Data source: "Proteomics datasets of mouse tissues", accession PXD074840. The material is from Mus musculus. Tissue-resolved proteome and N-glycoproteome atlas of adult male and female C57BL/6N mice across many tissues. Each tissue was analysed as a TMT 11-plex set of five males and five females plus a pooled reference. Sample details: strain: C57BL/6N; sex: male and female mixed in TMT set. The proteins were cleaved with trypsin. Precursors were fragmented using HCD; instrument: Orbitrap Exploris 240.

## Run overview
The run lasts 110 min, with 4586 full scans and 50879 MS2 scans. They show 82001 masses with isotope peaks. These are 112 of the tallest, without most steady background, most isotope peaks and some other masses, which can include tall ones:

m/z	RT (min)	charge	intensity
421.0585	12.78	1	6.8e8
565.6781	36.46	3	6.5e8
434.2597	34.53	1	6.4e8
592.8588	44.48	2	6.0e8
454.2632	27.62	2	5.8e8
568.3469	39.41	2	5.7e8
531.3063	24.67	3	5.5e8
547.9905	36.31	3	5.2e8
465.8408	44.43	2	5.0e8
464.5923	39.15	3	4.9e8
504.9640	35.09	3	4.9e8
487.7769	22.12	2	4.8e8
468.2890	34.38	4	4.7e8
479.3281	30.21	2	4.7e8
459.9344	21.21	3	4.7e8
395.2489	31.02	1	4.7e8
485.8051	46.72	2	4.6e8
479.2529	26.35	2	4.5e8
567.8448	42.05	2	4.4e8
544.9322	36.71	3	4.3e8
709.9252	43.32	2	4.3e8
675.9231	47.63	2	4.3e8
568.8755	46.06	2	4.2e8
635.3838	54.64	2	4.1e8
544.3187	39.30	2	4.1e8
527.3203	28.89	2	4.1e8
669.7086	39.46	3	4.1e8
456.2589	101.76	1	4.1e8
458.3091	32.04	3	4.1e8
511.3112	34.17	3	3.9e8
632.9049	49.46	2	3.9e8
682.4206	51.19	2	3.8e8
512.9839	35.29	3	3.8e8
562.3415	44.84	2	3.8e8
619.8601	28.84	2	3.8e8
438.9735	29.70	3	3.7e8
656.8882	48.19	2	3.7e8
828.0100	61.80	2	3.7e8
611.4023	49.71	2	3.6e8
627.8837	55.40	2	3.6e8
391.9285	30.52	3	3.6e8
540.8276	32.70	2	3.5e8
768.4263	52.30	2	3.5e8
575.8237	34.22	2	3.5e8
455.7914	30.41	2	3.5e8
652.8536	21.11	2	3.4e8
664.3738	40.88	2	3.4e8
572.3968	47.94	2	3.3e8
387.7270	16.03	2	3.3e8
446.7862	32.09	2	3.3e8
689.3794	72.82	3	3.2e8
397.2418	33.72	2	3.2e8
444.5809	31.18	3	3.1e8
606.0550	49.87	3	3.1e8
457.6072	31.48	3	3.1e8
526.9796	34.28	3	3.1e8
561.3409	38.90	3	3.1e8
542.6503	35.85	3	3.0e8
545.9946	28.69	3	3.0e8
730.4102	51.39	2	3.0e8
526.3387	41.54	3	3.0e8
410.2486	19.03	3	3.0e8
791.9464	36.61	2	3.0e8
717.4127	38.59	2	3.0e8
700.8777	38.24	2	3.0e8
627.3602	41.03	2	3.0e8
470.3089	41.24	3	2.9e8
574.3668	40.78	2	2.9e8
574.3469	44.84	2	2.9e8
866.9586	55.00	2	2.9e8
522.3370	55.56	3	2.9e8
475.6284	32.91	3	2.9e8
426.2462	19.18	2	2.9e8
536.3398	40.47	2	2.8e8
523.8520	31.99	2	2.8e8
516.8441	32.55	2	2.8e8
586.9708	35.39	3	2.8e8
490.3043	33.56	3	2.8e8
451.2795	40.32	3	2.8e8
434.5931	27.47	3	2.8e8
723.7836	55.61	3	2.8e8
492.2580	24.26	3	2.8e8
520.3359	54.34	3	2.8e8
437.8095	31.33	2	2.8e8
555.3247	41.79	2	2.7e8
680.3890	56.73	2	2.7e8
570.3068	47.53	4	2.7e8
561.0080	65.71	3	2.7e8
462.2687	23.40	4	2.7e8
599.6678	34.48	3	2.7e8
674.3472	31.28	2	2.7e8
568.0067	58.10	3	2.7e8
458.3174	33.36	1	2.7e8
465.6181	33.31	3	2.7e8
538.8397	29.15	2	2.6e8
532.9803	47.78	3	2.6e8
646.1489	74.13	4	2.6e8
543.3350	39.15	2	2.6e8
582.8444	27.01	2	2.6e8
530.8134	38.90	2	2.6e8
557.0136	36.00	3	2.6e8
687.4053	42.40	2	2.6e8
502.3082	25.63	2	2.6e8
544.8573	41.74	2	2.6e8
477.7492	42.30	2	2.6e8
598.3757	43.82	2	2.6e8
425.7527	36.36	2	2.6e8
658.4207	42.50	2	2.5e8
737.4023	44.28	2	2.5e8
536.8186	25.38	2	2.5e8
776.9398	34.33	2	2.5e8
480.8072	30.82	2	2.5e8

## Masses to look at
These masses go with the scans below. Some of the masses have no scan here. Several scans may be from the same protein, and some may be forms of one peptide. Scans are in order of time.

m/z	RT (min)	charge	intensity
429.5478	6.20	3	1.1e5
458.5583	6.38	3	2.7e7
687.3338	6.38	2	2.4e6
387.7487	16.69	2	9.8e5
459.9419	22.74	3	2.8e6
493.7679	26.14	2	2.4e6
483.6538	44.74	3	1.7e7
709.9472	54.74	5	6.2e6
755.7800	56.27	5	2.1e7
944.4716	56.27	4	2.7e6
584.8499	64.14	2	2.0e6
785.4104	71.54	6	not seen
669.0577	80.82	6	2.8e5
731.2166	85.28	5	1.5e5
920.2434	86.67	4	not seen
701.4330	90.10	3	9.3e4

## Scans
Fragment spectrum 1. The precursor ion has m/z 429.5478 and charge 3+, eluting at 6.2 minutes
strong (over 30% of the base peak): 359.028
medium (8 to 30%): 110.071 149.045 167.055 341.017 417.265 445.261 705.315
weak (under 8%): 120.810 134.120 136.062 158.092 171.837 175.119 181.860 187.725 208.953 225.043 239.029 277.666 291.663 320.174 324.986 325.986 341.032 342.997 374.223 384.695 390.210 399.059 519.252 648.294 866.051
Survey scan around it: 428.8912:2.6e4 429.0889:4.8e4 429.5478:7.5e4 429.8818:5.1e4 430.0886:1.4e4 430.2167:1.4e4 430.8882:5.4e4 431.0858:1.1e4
Possible sequences:
1. [+229.1629]-SGAHGEEGSAR - secure, 99%
From: Cytochrome c oxidase subunit 6A1, mitochondrial (Cox6a1, P43024)
Peak identities: 110.071 H immonium, 158.092 y1-NH3, 175.119 y1, 291.663 b4^2, 320.174 b5^2, 374.223 b2, 384.695 b6^2, 390.210 y4, 417.265 a3, 445.261 b3, 519.252 y5, 648.294 y6, 705.315 y7

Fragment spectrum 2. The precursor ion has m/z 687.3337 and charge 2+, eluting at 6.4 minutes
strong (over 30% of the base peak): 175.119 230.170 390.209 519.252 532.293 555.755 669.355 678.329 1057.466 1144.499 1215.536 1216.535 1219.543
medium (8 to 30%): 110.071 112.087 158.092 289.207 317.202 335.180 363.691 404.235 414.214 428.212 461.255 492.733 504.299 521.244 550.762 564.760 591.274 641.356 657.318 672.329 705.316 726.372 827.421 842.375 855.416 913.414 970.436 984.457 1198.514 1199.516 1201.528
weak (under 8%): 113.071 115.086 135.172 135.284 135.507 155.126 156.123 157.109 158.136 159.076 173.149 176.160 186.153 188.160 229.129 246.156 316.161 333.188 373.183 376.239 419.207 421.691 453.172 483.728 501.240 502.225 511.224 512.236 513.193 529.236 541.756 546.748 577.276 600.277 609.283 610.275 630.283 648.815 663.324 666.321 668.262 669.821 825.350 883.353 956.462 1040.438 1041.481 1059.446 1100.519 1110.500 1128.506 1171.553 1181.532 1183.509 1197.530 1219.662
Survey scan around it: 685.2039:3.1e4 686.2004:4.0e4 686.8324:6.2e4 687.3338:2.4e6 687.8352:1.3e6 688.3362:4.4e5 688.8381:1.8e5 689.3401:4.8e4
Compared with scan 1, the neutral mass is about 87.03 Da heavier. Recurring here: that scan's y1, y4, y5 and y7. Moved by the same mass, divided by the ion's charge: scan 1's b2 to 461.255 (b3 here), b3 to 532.293 (b4 here), b5^2 to 363.691 (b6^2 here), b6^2 to 428.212 (b7^2 here).
Possible sequences:
1. [+229.1629]-SSGAHGEEGSAR - secure, 99%
From: Cytochrome c oxidase subunit 6A1, mitochondrial (Cox6a1, P43024)
Peak identities: 110.071 H immonium, 112.087 R-NH3 immonium, 157.109 y1-H2O, 158.092 y1-NH3, 159.076 SA internal, 175.119 y1, 229.129 y2-NH3, 230.170 tag ion, 246.156 y2, 289.207 a1, 316.161 y3-NH3, 317.202 b1, 333.188 y3, 363.691 b6^2, 373.183 y4-NH3, 376.239 a2, 390.209 y4, 404.235 b2, 419.207 b7-H2O^2, 421.691 y8^2, 428.212 b7^2, 453.172 HGEE internal, 461.255 b3, 483.728 b8-H2O^2, 492.733 b8^2, 501.240 y5-H2O, 502.225 y5-NH3, 504.299 a4, 512.236 b9-H2O^2, 519.252 y5, 521.244 b9^2, 529.236 y11^2, 532.293 b4, 555.755 b10-H2O^2, 564.760 b10^2, 591.274 b11-H2O^2, 600.277 b11^2, 630.283 y6-H2O, 641.356 a5, 669.355 b5, 678.329 p-H2O^2, 705.316 y7, 726.372 b6, 825.350 y8-NH3, 827.421 a7, 842.375 y8, 855.416 b7, 913.414 y9, 956.462 a8, 970.436 y10, 984.457 b8, 1040.438 y11-NH3, 1041.481 b9, 1057.466 y11, 1100.519 a10, 1110.500 b10-H2O, 1128.506 b10, 1181.532 b11-H2O

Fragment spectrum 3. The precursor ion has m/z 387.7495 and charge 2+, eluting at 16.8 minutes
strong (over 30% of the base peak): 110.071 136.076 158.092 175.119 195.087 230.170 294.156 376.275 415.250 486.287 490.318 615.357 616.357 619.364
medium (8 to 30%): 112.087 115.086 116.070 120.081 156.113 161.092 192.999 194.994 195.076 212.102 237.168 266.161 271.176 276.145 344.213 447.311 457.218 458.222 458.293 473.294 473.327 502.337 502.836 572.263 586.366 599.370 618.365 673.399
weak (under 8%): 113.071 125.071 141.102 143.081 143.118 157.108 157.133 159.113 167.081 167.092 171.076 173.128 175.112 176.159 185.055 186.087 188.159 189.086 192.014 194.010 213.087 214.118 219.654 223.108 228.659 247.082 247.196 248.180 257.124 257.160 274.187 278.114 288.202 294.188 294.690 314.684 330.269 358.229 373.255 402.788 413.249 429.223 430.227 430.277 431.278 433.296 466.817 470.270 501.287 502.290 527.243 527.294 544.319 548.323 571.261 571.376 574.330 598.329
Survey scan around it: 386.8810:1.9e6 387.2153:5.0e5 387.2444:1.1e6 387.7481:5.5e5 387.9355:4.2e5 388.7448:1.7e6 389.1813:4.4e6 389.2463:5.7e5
Possible sequences: not identified

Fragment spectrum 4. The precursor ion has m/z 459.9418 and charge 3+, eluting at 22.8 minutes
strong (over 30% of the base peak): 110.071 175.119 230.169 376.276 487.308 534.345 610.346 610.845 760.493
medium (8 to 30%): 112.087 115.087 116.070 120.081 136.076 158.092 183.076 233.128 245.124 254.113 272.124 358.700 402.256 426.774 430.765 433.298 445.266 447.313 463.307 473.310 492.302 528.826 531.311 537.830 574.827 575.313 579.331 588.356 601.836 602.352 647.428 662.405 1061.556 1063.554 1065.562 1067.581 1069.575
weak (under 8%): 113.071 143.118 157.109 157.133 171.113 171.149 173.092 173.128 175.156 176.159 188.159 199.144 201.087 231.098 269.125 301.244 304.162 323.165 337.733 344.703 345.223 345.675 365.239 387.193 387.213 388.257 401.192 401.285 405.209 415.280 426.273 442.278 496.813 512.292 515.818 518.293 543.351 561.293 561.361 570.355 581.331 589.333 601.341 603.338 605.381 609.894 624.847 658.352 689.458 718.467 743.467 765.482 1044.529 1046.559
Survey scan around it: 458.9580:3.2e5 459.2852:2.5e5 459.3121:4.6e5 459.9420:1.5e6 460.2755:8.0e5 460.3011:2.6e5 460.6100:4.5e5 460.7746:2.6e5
Possible sequences:
1. [+229.1629]-SK[+229.1629]EGLTER - secure, 99%
From: Lysine--tRNA ligase (Kars1, Q99MN1)
Peak identities: 112.087 R-NH3 immonium, 157.109 y1-H2O, 158.092 y1-NH3, 175.119 y1, 230.169 tag ion, 304.162 y2, 337.733 b2^2, 402.256 b3^2, 405.209 y3, 430.765 b4^2, 487.308 b5^2, 518.293 y4, 528.826 b6-H2O^2, 531.311 y7^2, 537.830 b6^2, 575.313 y5, 602.352 b7^2

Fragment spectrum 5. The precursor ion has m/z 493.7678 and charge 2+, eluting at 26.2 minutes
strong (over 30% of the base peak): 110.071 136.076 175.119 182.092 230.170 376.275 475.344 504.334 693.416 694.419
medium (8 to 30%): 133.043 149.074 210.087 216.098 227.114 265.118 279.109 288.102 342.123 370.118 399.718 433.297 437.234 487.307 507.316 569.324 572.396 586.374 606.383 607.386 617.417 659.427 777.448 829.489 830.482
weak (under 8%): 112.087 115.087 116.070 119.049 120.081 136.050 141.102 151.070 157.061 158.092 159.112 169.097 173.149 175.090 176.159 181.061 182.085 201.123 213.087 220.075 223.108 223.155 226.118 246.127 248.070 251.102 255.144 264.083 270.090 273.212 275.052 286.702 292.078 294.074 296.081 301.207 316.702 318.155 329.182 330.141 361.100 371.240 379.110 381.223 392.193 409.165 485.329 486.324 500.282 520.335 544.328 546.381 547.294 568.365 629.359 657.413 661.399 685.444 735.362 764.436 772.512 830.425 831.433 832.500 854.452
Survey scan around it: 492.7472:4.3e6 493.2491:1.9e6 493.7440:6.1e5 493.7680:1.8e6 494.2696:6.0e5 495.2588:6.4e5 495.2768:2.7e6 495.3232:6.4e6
Possible sequences: unknown

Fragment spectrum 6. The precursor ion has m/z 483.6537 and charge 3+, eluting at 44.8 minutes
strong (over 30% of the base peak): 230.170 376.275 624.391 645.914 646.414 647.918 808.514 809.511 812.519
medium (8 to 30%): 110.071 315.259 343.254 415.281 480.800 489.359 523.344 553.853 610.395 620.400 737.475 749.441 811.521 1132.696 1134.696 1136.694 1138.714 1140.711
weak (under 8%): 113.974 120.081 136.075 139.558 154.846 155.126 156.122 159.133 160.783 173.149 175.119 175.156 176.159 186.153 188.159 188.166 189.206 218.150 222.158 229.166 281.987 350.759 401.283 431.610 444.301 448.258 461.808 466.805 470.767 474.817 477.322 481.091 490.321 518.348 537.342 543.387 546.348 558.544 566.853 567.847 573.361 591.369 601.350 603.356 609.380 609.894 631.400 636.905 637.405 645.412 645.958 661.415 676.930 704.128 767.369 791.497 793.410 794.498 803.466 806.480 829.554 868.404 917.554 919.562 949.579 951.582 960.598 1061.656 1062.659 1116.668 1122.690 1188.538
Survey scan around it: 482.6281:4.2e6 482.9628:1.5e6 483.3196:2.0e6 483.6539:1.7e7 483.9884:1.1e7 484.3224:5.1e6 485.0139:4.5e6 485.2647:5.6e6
Possible sequences: unassigned

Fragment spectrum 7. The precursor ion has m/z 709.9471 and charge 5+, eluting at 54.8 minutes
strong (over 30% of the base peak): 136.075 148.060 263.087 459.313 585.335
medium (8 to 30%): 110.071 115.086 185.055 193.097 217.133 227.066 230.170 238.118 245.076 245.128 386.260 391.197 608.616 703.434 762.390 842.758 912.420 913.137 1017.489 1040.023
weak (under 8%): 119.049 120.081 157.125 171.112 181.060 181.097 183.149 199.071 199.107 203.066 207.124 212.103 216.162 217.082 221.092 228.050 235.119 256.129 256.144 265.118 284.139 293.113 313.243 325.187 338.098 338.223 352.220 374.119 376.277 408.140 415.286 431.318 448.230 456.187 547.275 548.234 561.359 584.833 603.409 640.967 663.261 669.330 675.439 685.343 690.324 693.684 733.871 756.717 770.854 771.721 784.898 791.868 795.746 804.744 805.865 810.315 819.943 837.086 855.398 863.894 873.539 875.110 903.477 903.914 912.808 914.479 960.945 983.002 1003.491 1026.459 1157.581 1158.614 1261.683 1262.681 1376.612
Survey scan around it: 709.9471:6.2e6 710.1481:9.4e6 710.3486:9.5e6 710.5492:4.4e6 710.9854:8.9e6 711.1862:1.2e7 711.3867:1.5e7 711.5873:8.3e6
Possible sequences:
1. TK[+229.1629]PFPWGDGNHTLFHNPHVNPLPTGYEDE - secure, 99%
From: Cytochrome c oxidase subunit 6A1, mitochondrial (Cox6a1, P43024)
Peak identities: 110.071 H immonium, 120.081 F immonium, 136.075 Y immonium, 148.060 y1, 171.112 PT-CO internal, 181.097 PT-H2O internal, 193.097 GY-CO internal, 199.107 PT internal, 207.124 PH-CO internal, 212.103 NP internal, 217.133 PF-CO internal, 221.092 GY internal, 230.170 tag ion, 235.119 PH internal, 238.118 PTG-H2O internal, 245.076 y2-H2O, 245.128 PF internal, 256.129 PTG internal, 256.144 PW-CO internal, 263.087 y2, 265.118 YE-CO internal, 284.139 PW internal, 293.113 YE internal, 325.187 NPL internal, 352.220 b4^2, 374.119 y3-H2O, 408.140 YED internal, 431.318 a2, 448.230 NPHV internal, 456.187 PWGD internal, 459.313 b2, 548.234 PTGYE internal, 663.261 PTGYED internal, 675.439 a4, 693.684 b16^3, 703.434 b4, 733.871 b11^2, 771.721 b18^3, 804.744 b19^3, 810.315 y7, 842.758 b20^3, 875.110 b21^3, 912.808 b22^3, 913.137 b22^3 M+1, 914.479 b14^2, 983.002 b15^2, 1040.023 b16^2, 1158.614 b8

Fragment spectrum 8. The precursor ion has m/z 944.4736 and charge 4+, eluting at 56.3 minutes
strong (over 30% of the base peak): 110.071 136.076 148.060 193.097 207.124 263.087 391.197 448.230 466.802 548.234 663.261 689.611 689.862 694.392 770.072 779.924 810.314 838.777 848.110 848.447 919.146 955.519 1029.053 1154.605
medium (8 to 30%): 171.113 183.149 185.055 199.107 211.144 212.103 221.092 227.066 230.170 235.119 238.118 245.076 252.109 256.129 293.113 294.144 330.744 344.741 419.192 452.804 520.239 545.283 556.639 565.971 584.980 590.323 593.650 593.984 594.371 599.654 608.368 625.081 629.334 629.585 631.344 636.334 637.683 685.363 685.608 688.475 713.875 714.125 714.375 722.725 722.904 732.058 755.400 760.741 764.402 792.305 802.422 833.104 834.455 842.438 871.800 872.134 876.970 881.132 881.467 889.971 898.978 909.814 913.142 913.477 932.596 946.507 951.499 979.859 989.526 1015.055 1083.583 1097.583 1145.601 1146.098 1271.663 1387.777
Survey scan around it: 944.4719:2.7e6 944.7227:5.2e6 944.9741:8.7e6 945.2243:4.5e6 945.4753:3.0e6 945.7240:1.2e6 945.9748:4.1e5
Relative to scan 7, the neutral mass is about 229.17 Da heavier. The peaks in common include scan 7's y1, y2 and y7. Moved by the same mass, divided by the ion's charge: scan 7's b2 to 688.475, b4 to 932.596, b4^2 to 466.802, b8 to 1387.777, b11^2 to 848.447.
Possible sequences:
1. [+229.1629]-TK[+229.1629]PFPWGDGNHTLFHNPHVNPLPTGYEDE - secure, 99%
From: Cytochrome c oxidase subunit 6A1, mitochondrial (Cox6a1, P43024)
Peak identities: 110.071 H immonium, 136.076 Y immonium, 148.060 y1, 171.113 PT-CO internal, 183.149 PL-CO internal, 193.097 GY-CO internal, 199.107 PT internal, 207.124 PH-CO internal, 211.144 PL internal, 212.103 NP internal, 221.092 GY internal, 230.170 tag ion, 235.119 PH internal, 238.118 PTG-H2O internal, 245.076 y2-H2O, 252.109 NH internal, 256.129 PTG internal, 263.087 y2, 293.113 YE internal, 344.741 b2^2, 419.192 PTGY internal, 448.230 NPHV internal, 466.802 b4^2, 545.283 PHVNP internal, 548.234 PTGYE internal, 565.971 b11^3, 599.654 b12^3, 608.368 b6^2, 663.261 PTGYED internal, 688.475 b2, 694.392 b8^2, 722.904 b9^2, 732.058 b15^3, 770.072 b16^3, 779.924 b10^2, 792.305 y7-H2O, 802.422 b17^3, 810.314 y7, 848.110 b18^3, 848.447 b11^2, 881.132 b19^3, 881.467 b19^3 M+1, 889.971 b12-H2O^2, 898.978 b12^2, 919.146 b20^3, 932.596 b4, 946.507 b13-H2O^2, 951.499 b21^3, 955.519 b13^2, 1029.053 b14^2, 1097.583 b15^2, 1145.601 b16-H2O^2, 1146.098 b16-NH3^2, 1154.605 b16^2, 1271.663 b18^2, 1387.777 b8

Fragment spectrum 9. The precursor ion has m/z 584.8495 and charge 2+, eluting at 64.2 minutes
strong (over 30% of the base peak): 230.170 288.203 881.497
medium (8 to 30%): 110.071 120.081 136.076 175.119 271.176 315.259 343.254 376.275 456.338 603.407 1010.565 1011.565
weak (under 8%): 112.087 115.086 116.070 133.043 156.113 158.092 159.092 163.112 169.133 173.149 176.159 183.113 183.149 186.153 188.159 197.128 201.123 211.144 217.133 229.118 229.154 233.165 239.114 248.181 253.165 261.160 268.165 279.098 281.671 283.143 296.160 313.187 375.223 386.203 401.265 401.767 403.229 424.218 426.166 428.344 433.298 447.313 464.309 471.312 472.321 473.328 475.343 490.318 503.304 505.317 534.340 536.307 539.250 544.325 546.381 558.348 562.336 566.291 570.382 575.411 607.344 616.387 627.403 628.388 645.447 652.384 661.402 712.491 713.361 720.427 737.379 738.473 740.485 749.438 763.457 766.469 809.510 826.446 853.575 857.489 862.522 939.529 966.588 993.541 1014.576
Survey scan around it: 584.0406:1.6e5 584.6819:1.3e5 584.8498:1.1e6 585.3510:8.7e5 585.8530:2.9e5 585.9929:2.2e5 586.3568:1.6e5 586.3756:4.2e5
Possible sequences:
1. [+229.1629]-LIFYDLR - probable, 85%
From: Lysine--tRNA ligase (Kars1, Q99MN1) (or a close relative)
Peak identities: 112.087 R-NH3 immonium, 120.081 F immonium, 136.076 Y immonium, 158.092 y1-NH3, 175.119 y1, 201.123 DL-CO internal, 229.118 DL internal, 230.170 tag ion, 233.165 IF-CO internal, 261.160 IF internal, 271.176 y2-NH3, 279.098 YD internal, 288.203 y2, 315.259 a1, 343.254 b1, 386.203 y3-NH3, 403.229 y3, 426.166 FYD internal, 428.344 a2, 456.338 b2, 539.250 IFYD internal, 566.291 y4, 575.411 a3, 603.407 b3, 713.361 y5, 738.473 a4, 766.469 b4, 826.446 y6, 881.497 b5

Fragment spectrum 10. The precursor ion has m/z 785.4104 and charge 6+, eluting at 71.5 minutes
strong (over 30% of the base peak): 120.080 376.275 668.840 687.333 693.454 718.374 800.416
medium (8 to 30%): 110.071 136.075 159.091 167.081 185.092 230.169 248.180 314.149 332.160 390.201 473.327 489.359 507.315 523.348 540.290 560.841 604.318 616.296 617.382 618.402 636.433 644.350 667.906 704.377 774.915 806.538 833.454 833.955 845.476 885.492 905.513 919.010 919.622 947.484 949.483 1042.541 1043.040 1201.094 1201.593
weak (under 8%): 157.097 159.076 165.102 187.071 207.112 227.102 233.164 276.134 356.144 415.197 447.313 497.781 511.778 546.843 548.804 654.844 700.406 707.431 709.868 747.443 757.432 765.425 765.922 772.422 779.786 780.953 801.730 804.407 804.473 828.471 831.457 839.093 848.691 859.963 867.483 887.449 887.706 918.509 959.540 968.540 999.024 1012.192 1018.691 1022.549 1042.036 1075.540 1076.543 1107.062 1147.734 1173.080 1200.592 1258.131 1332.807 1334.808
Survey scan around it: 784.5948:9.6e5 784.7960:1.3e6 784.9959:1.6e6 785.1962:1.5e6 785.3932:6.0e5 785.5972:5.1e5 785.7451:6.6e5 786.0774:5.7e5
Possible sequences:
1. [+229.1629]-FK[+229.1629]ETGVITPEEFVAAGDHLVHHC[+57.0215]PTWQWATGEELK[+229.1629] - probable, 90%
From: Ubiquitin-like-conjugating enzyme ATG3 (Atg3, Q9CPX6)
Peak identities: 110.071 H immonium, 120.080 F immonium, 159.091 W immonium, 230.169 tag ion, 356.144 PEE internal, 376.275 y1, 489.359 y2, 560.841 b6^2, 617.382 b7^2, 618.402 y3, 667.906 b8^2, 707.431 b9-H2O^2, 747.443 y4, 780.953 b10^2, 804.473 y5, 845.476 b11^2, 905.513 y6, 919.010 b12^2, 968.540 b13^2, 1334.808 b8

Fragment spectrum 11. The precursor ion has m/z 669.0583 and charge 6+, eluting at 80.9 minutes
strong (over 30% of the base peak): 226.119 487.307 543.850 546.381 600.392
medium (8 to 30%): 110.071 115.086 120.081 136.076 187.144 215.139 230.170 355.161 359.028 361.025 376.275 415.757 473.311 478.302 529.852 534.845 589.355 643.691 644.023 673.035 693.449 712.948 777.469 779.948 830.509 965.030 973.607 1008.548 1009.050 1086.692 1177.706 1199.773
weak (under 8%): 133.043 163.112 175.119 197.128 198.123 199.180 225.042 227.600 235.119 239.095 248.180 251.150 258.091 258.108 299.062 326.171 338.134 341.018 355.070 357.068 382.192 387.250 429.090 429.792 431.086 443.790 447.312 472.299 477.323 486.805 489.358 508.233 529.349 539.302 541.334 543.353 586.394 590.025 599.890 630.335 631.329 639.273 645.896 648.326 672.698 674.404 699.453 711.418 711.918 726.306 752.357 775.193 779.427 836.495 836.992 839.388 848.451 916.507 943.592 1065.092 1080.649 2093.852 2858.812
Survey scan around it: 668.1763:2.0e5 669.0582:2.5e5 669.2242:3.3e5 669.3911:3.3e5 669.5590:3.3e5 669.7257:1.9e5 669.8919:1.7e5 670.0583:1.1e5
Possible sequences:
1. [+229.1629]-K[+229.1629]GELSIIPQEITLLSPC[+57.0215]LHMLPHLHFGLK[+229.1629] - secure, 99%
From: Lysine--tRNA ligase (Kars1, Q99MN1)
Peak identities: 110.071 H immonium, 120.081 F immonium, 133.043 C(cam) immonium, 187.144 IT-CO internal, 197.128 IT-H2O internal, 198.123 PQ-CO internal, 215.139 IT internal, 226.119 PQ internal, 230.170 tag ion, 235.119 PH internal, 251.150 LH internal, 258.091 PC[+57.0215] internal, 258.108 QE internal, 355.161 PQE internal, 376.275 y1, 382.192 LHM internal, 387.250 b3^2, 415.757 y5^2, 443.790 b4^2, 472.299 y6^2, 478.302 b5-H2O^2, 487.307 b5^2, 489.358 y2, 508.233 PC[+57.0215]LH internal, 529.349 y3-NH3, 534.845 b6-H2O^2, 543.850 b6^2, 546.381 y3, 589.355 y8^2, 600.392 b7^2, 639.273 PC[+57.0215]LHM internal, 643.691 y14^3, 644.023 y14^3 M+1, 645.896 y9^2, 672.698 y15^3, 693.449 y4, 711.418 y10^2, 711.918 y10^2 M+1, 712.948 b9^2, 752.357 PC[+57.0215]LHML internal, 777.469 b10^2, 779.948 y11^2, 830.509 y5, 836.495 y12^2, 916.507 y13^2, 943.592 y6, 965.030 y14^2, 973.607 b5, 1008.548 y15^2, 1009.050 y15^2 M+1, 1065.092 y16^2, 1080.649 y7, 1086.692 b6, 1177.706 y8, 1199.773 b7

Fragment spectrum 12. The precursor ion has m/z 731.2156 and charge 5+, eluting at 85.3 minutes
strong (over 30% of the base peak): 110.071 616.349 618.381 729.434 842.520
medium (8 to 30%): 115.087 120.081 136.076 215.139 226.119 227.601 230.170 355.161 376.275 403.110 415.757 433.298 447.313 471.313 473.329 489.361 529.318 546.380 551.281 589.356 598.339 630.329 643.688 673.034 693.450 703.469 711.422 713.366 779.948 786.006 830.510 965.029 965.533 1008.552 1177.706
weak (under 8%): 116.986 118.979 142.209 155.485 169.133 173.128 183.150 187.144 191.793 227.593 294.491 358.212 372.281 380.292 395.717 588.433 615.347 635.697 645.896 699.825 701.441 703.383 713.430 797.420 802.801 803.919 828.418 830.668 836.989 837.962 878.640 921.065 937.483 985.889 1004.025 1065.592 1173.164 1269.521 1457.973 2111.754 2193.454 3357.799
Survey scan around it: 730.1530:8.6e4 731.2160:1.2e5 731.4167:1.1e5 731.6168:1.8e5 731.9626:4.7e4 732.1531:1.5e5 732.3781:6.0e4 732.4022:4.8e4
Relative to scan 11, the neutral mass is about 357.26 Da lighter. The peaks in common include scan 11's y8, y8^2, y9^2, y10^2, y11^2, y14^2, y14^3 and y15^2. Shifted by that mass: that scan's b5 to 616.349 (b4 here), b6 to 729.434 (b5 here), b7 to 842.520 (b6 here).
Possible sequences:
1. [+229.1629]-GELSIIPQEITLLSPC[+57.0215]LHMLPHLHFGLK[+229.1629] - secure, 99%
From: Lysine--tRNA ligase (Kars1, Q99MN1)
Peak identities: 110.071 H immonium, 120.081 F immonium, 187.144 IT-CO internal, 215.139 IT internal, 226.119 PQ internal, 230.170 tag ion, 355.161 PQE internal, 376.275 y1, 415.757 y5^2, 489.361 y2, 529.318 b3, 546.380 y3, 589.356 y8^2, 598.339 b4-H2O, 616.349 b4, 643.688 y14^3, 645.896 y9^2, 693.450 y4, 701.441 a5, 711.422 y10^2, 729.434 b5, 779.948 y11^2, 830.510 y5, 842.520 b6, 965.029 y14^2, 965.533 y14^2 M+1, 1008.552 y15^2, 1177.706 y8

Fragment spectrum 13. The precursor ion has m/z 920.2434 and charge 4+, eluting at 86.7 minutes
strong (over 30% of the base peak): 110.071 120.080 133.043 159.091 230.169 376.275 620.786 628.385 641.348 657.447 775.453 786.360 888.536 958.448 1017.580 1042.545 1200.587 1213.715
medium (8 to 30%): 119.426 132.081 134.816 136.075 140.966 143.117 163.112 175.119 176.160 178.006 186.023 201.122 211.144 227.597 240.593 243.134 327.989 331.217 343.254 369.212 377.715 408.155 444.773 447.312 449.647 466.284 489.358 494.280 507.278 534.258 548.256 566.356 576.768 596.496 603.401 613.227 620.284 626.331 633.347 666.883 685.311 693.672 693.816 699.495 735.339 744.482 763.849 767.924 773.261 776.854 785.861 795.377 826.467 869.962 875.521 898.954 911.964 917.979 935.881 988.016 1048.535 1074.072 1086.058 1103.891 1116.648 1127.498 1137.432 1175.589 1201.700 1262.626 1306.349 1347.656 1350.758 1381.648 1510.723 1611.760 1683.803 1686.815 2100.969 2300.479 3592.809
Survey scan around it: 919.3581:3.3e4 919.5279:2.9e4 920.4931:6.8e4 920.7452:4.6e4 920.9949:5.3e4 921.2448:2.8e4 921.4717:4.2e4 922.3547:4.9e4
Possible sequences:
1. [+229.1629]-LVGEFLEVTC[+57.0215]ISP[+15.9949]TFIC[+57.0215]DHPQIMSPLAK[+229.1629] with an M+1 precursor - probable, 85%
From: Lysine--tRNA ligase (Kars1, Q99MN1)
Peak identities: 110.071 H immonium, 120.080 F immonium, 133.043 C(cam) immonium, 230.169 tag ion, 343.254 b1, 369.212 SPLA internal, 376.275 y1, 447.312 y2, 628.385 b4, 657.447 y4, 666.883 y10-H2O^2, 744.482 y5, 775.453 b5, 869.962 y13^2, 875.521 y6, 888.536 b6, 1017.580 b7, 1116.648 b8, 1213.715 y9

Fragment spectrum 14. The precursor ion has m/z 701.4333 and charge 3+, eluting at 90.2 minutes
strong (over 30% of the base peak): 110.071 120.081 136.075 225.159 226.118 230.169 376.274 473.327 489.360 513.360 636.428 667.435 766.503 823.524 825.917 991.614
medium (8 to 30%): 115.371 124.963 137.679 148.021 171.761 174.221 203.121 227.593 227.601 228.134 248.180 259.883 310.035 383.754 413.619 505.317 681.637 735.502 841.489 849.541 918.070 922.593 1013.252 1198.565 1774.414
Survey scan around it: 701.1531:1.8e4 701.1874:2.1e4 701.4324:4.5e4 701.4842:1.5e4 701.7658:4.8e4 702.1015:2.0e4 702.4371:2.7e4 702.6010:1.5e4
Possible sequences:
1. [+229.1629]-VALPGVGVSMLNVFLK[+229.1629] - secure, 99%
From: Cytochrome c oxidase subunit 6A1, mitochondrial (Cox6a1, P43024)
Peak identities: 120.081 F immonium, 228.134 LN internal, 230.169 tag ion, 376.274 y1, 489.360 y2, 513.360 b3, 636.428 y3, 667.435 b5, 735.502 y4, 766.503 b6, 823.524 b7, 849.541 y5, 922.593 b8, 991.614 b9-H2O

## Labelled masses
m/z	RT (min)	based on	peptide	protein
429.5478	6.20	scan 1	[+229.1629]-SGAHGEEGSAR	Cox6a1
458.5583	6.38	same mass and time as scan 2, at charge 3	[+229.1629]-SSGAHGEEGSAR	Cox6a1
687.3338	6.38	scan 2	[+229.1629]-SSGAHGEEGSAR	Cox6a1
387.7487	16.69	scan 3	not assigned	-
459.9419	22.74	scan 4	[+229.1629]-SK[+229.1629]EGLTER	Kars1
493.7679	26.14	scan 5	not assigned	-
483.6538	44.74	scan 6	not assigned	-
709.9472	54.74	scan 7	TK[+229.1629]PFPWGDGNHTLFHNPHVNPLPTGYEDE	Cox6a1
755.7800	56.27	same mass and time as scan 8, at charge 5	[+229.1629]-TK[+229.1629]PFPWGDGNHTLFHNPHVNPLPTGYEDE	Cox6a1
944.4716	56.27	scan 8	[+229.1629]-TK[+229.1629]PFPWGDGNHTLFHNPHVNPLPTGYEDE	Cox6a1
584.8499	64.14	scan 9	[+229.1629]-LIFYDLR	Kars1 (or a close relative)
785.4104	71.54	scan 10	[+229.1629]-FK[+229.1629]ETGVITPEEFVAAGDHLVHHC[+57.0215]PTWQWATGEELK[+229.1629]	Atg3
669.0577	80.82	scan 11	[+229.1629]-K[+229.1629]GELSIIPQEITLLSPC[+57.0215]LHMLPHLHFGLK[+229.1629]	Kars1
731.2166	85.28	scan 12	[+229.1629]-GELSIIPQEITLLSPC[+57.0215]LHMLPHLHFGLK[+229.1629]	Kars1
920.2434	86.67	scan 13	[+229.1629]-LVGEFLEVTC[+57.0215]ISP[+15.9949]TFIC[+57.0215]DHPQIMSPLAK[+229.1629] with an M+1 precursor	Kars1
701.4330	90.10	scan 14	[+229.1629]-VALPGVGVSMLNVFLK[+229.1629]	Cox6a1

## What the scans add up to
- Scans 1, 2, 7, 8 and 14: 4 peptides of Cytochrome c oxidase subunit 6A1, mitochondrial (Cox6a1, P43024). These scans cover residues 27-38, 47-62 and 83-111 of its 111 residues.
- Scans 4, 9, 11, 12 and 13: 5 peptides of Lysine--tRNA ligase (Kars1, Q99MN1). These scans cover residues 140-146, 191-219, 445-472 and 476-483 of its 595 residues. 1 of the peptides could also come from a close relative.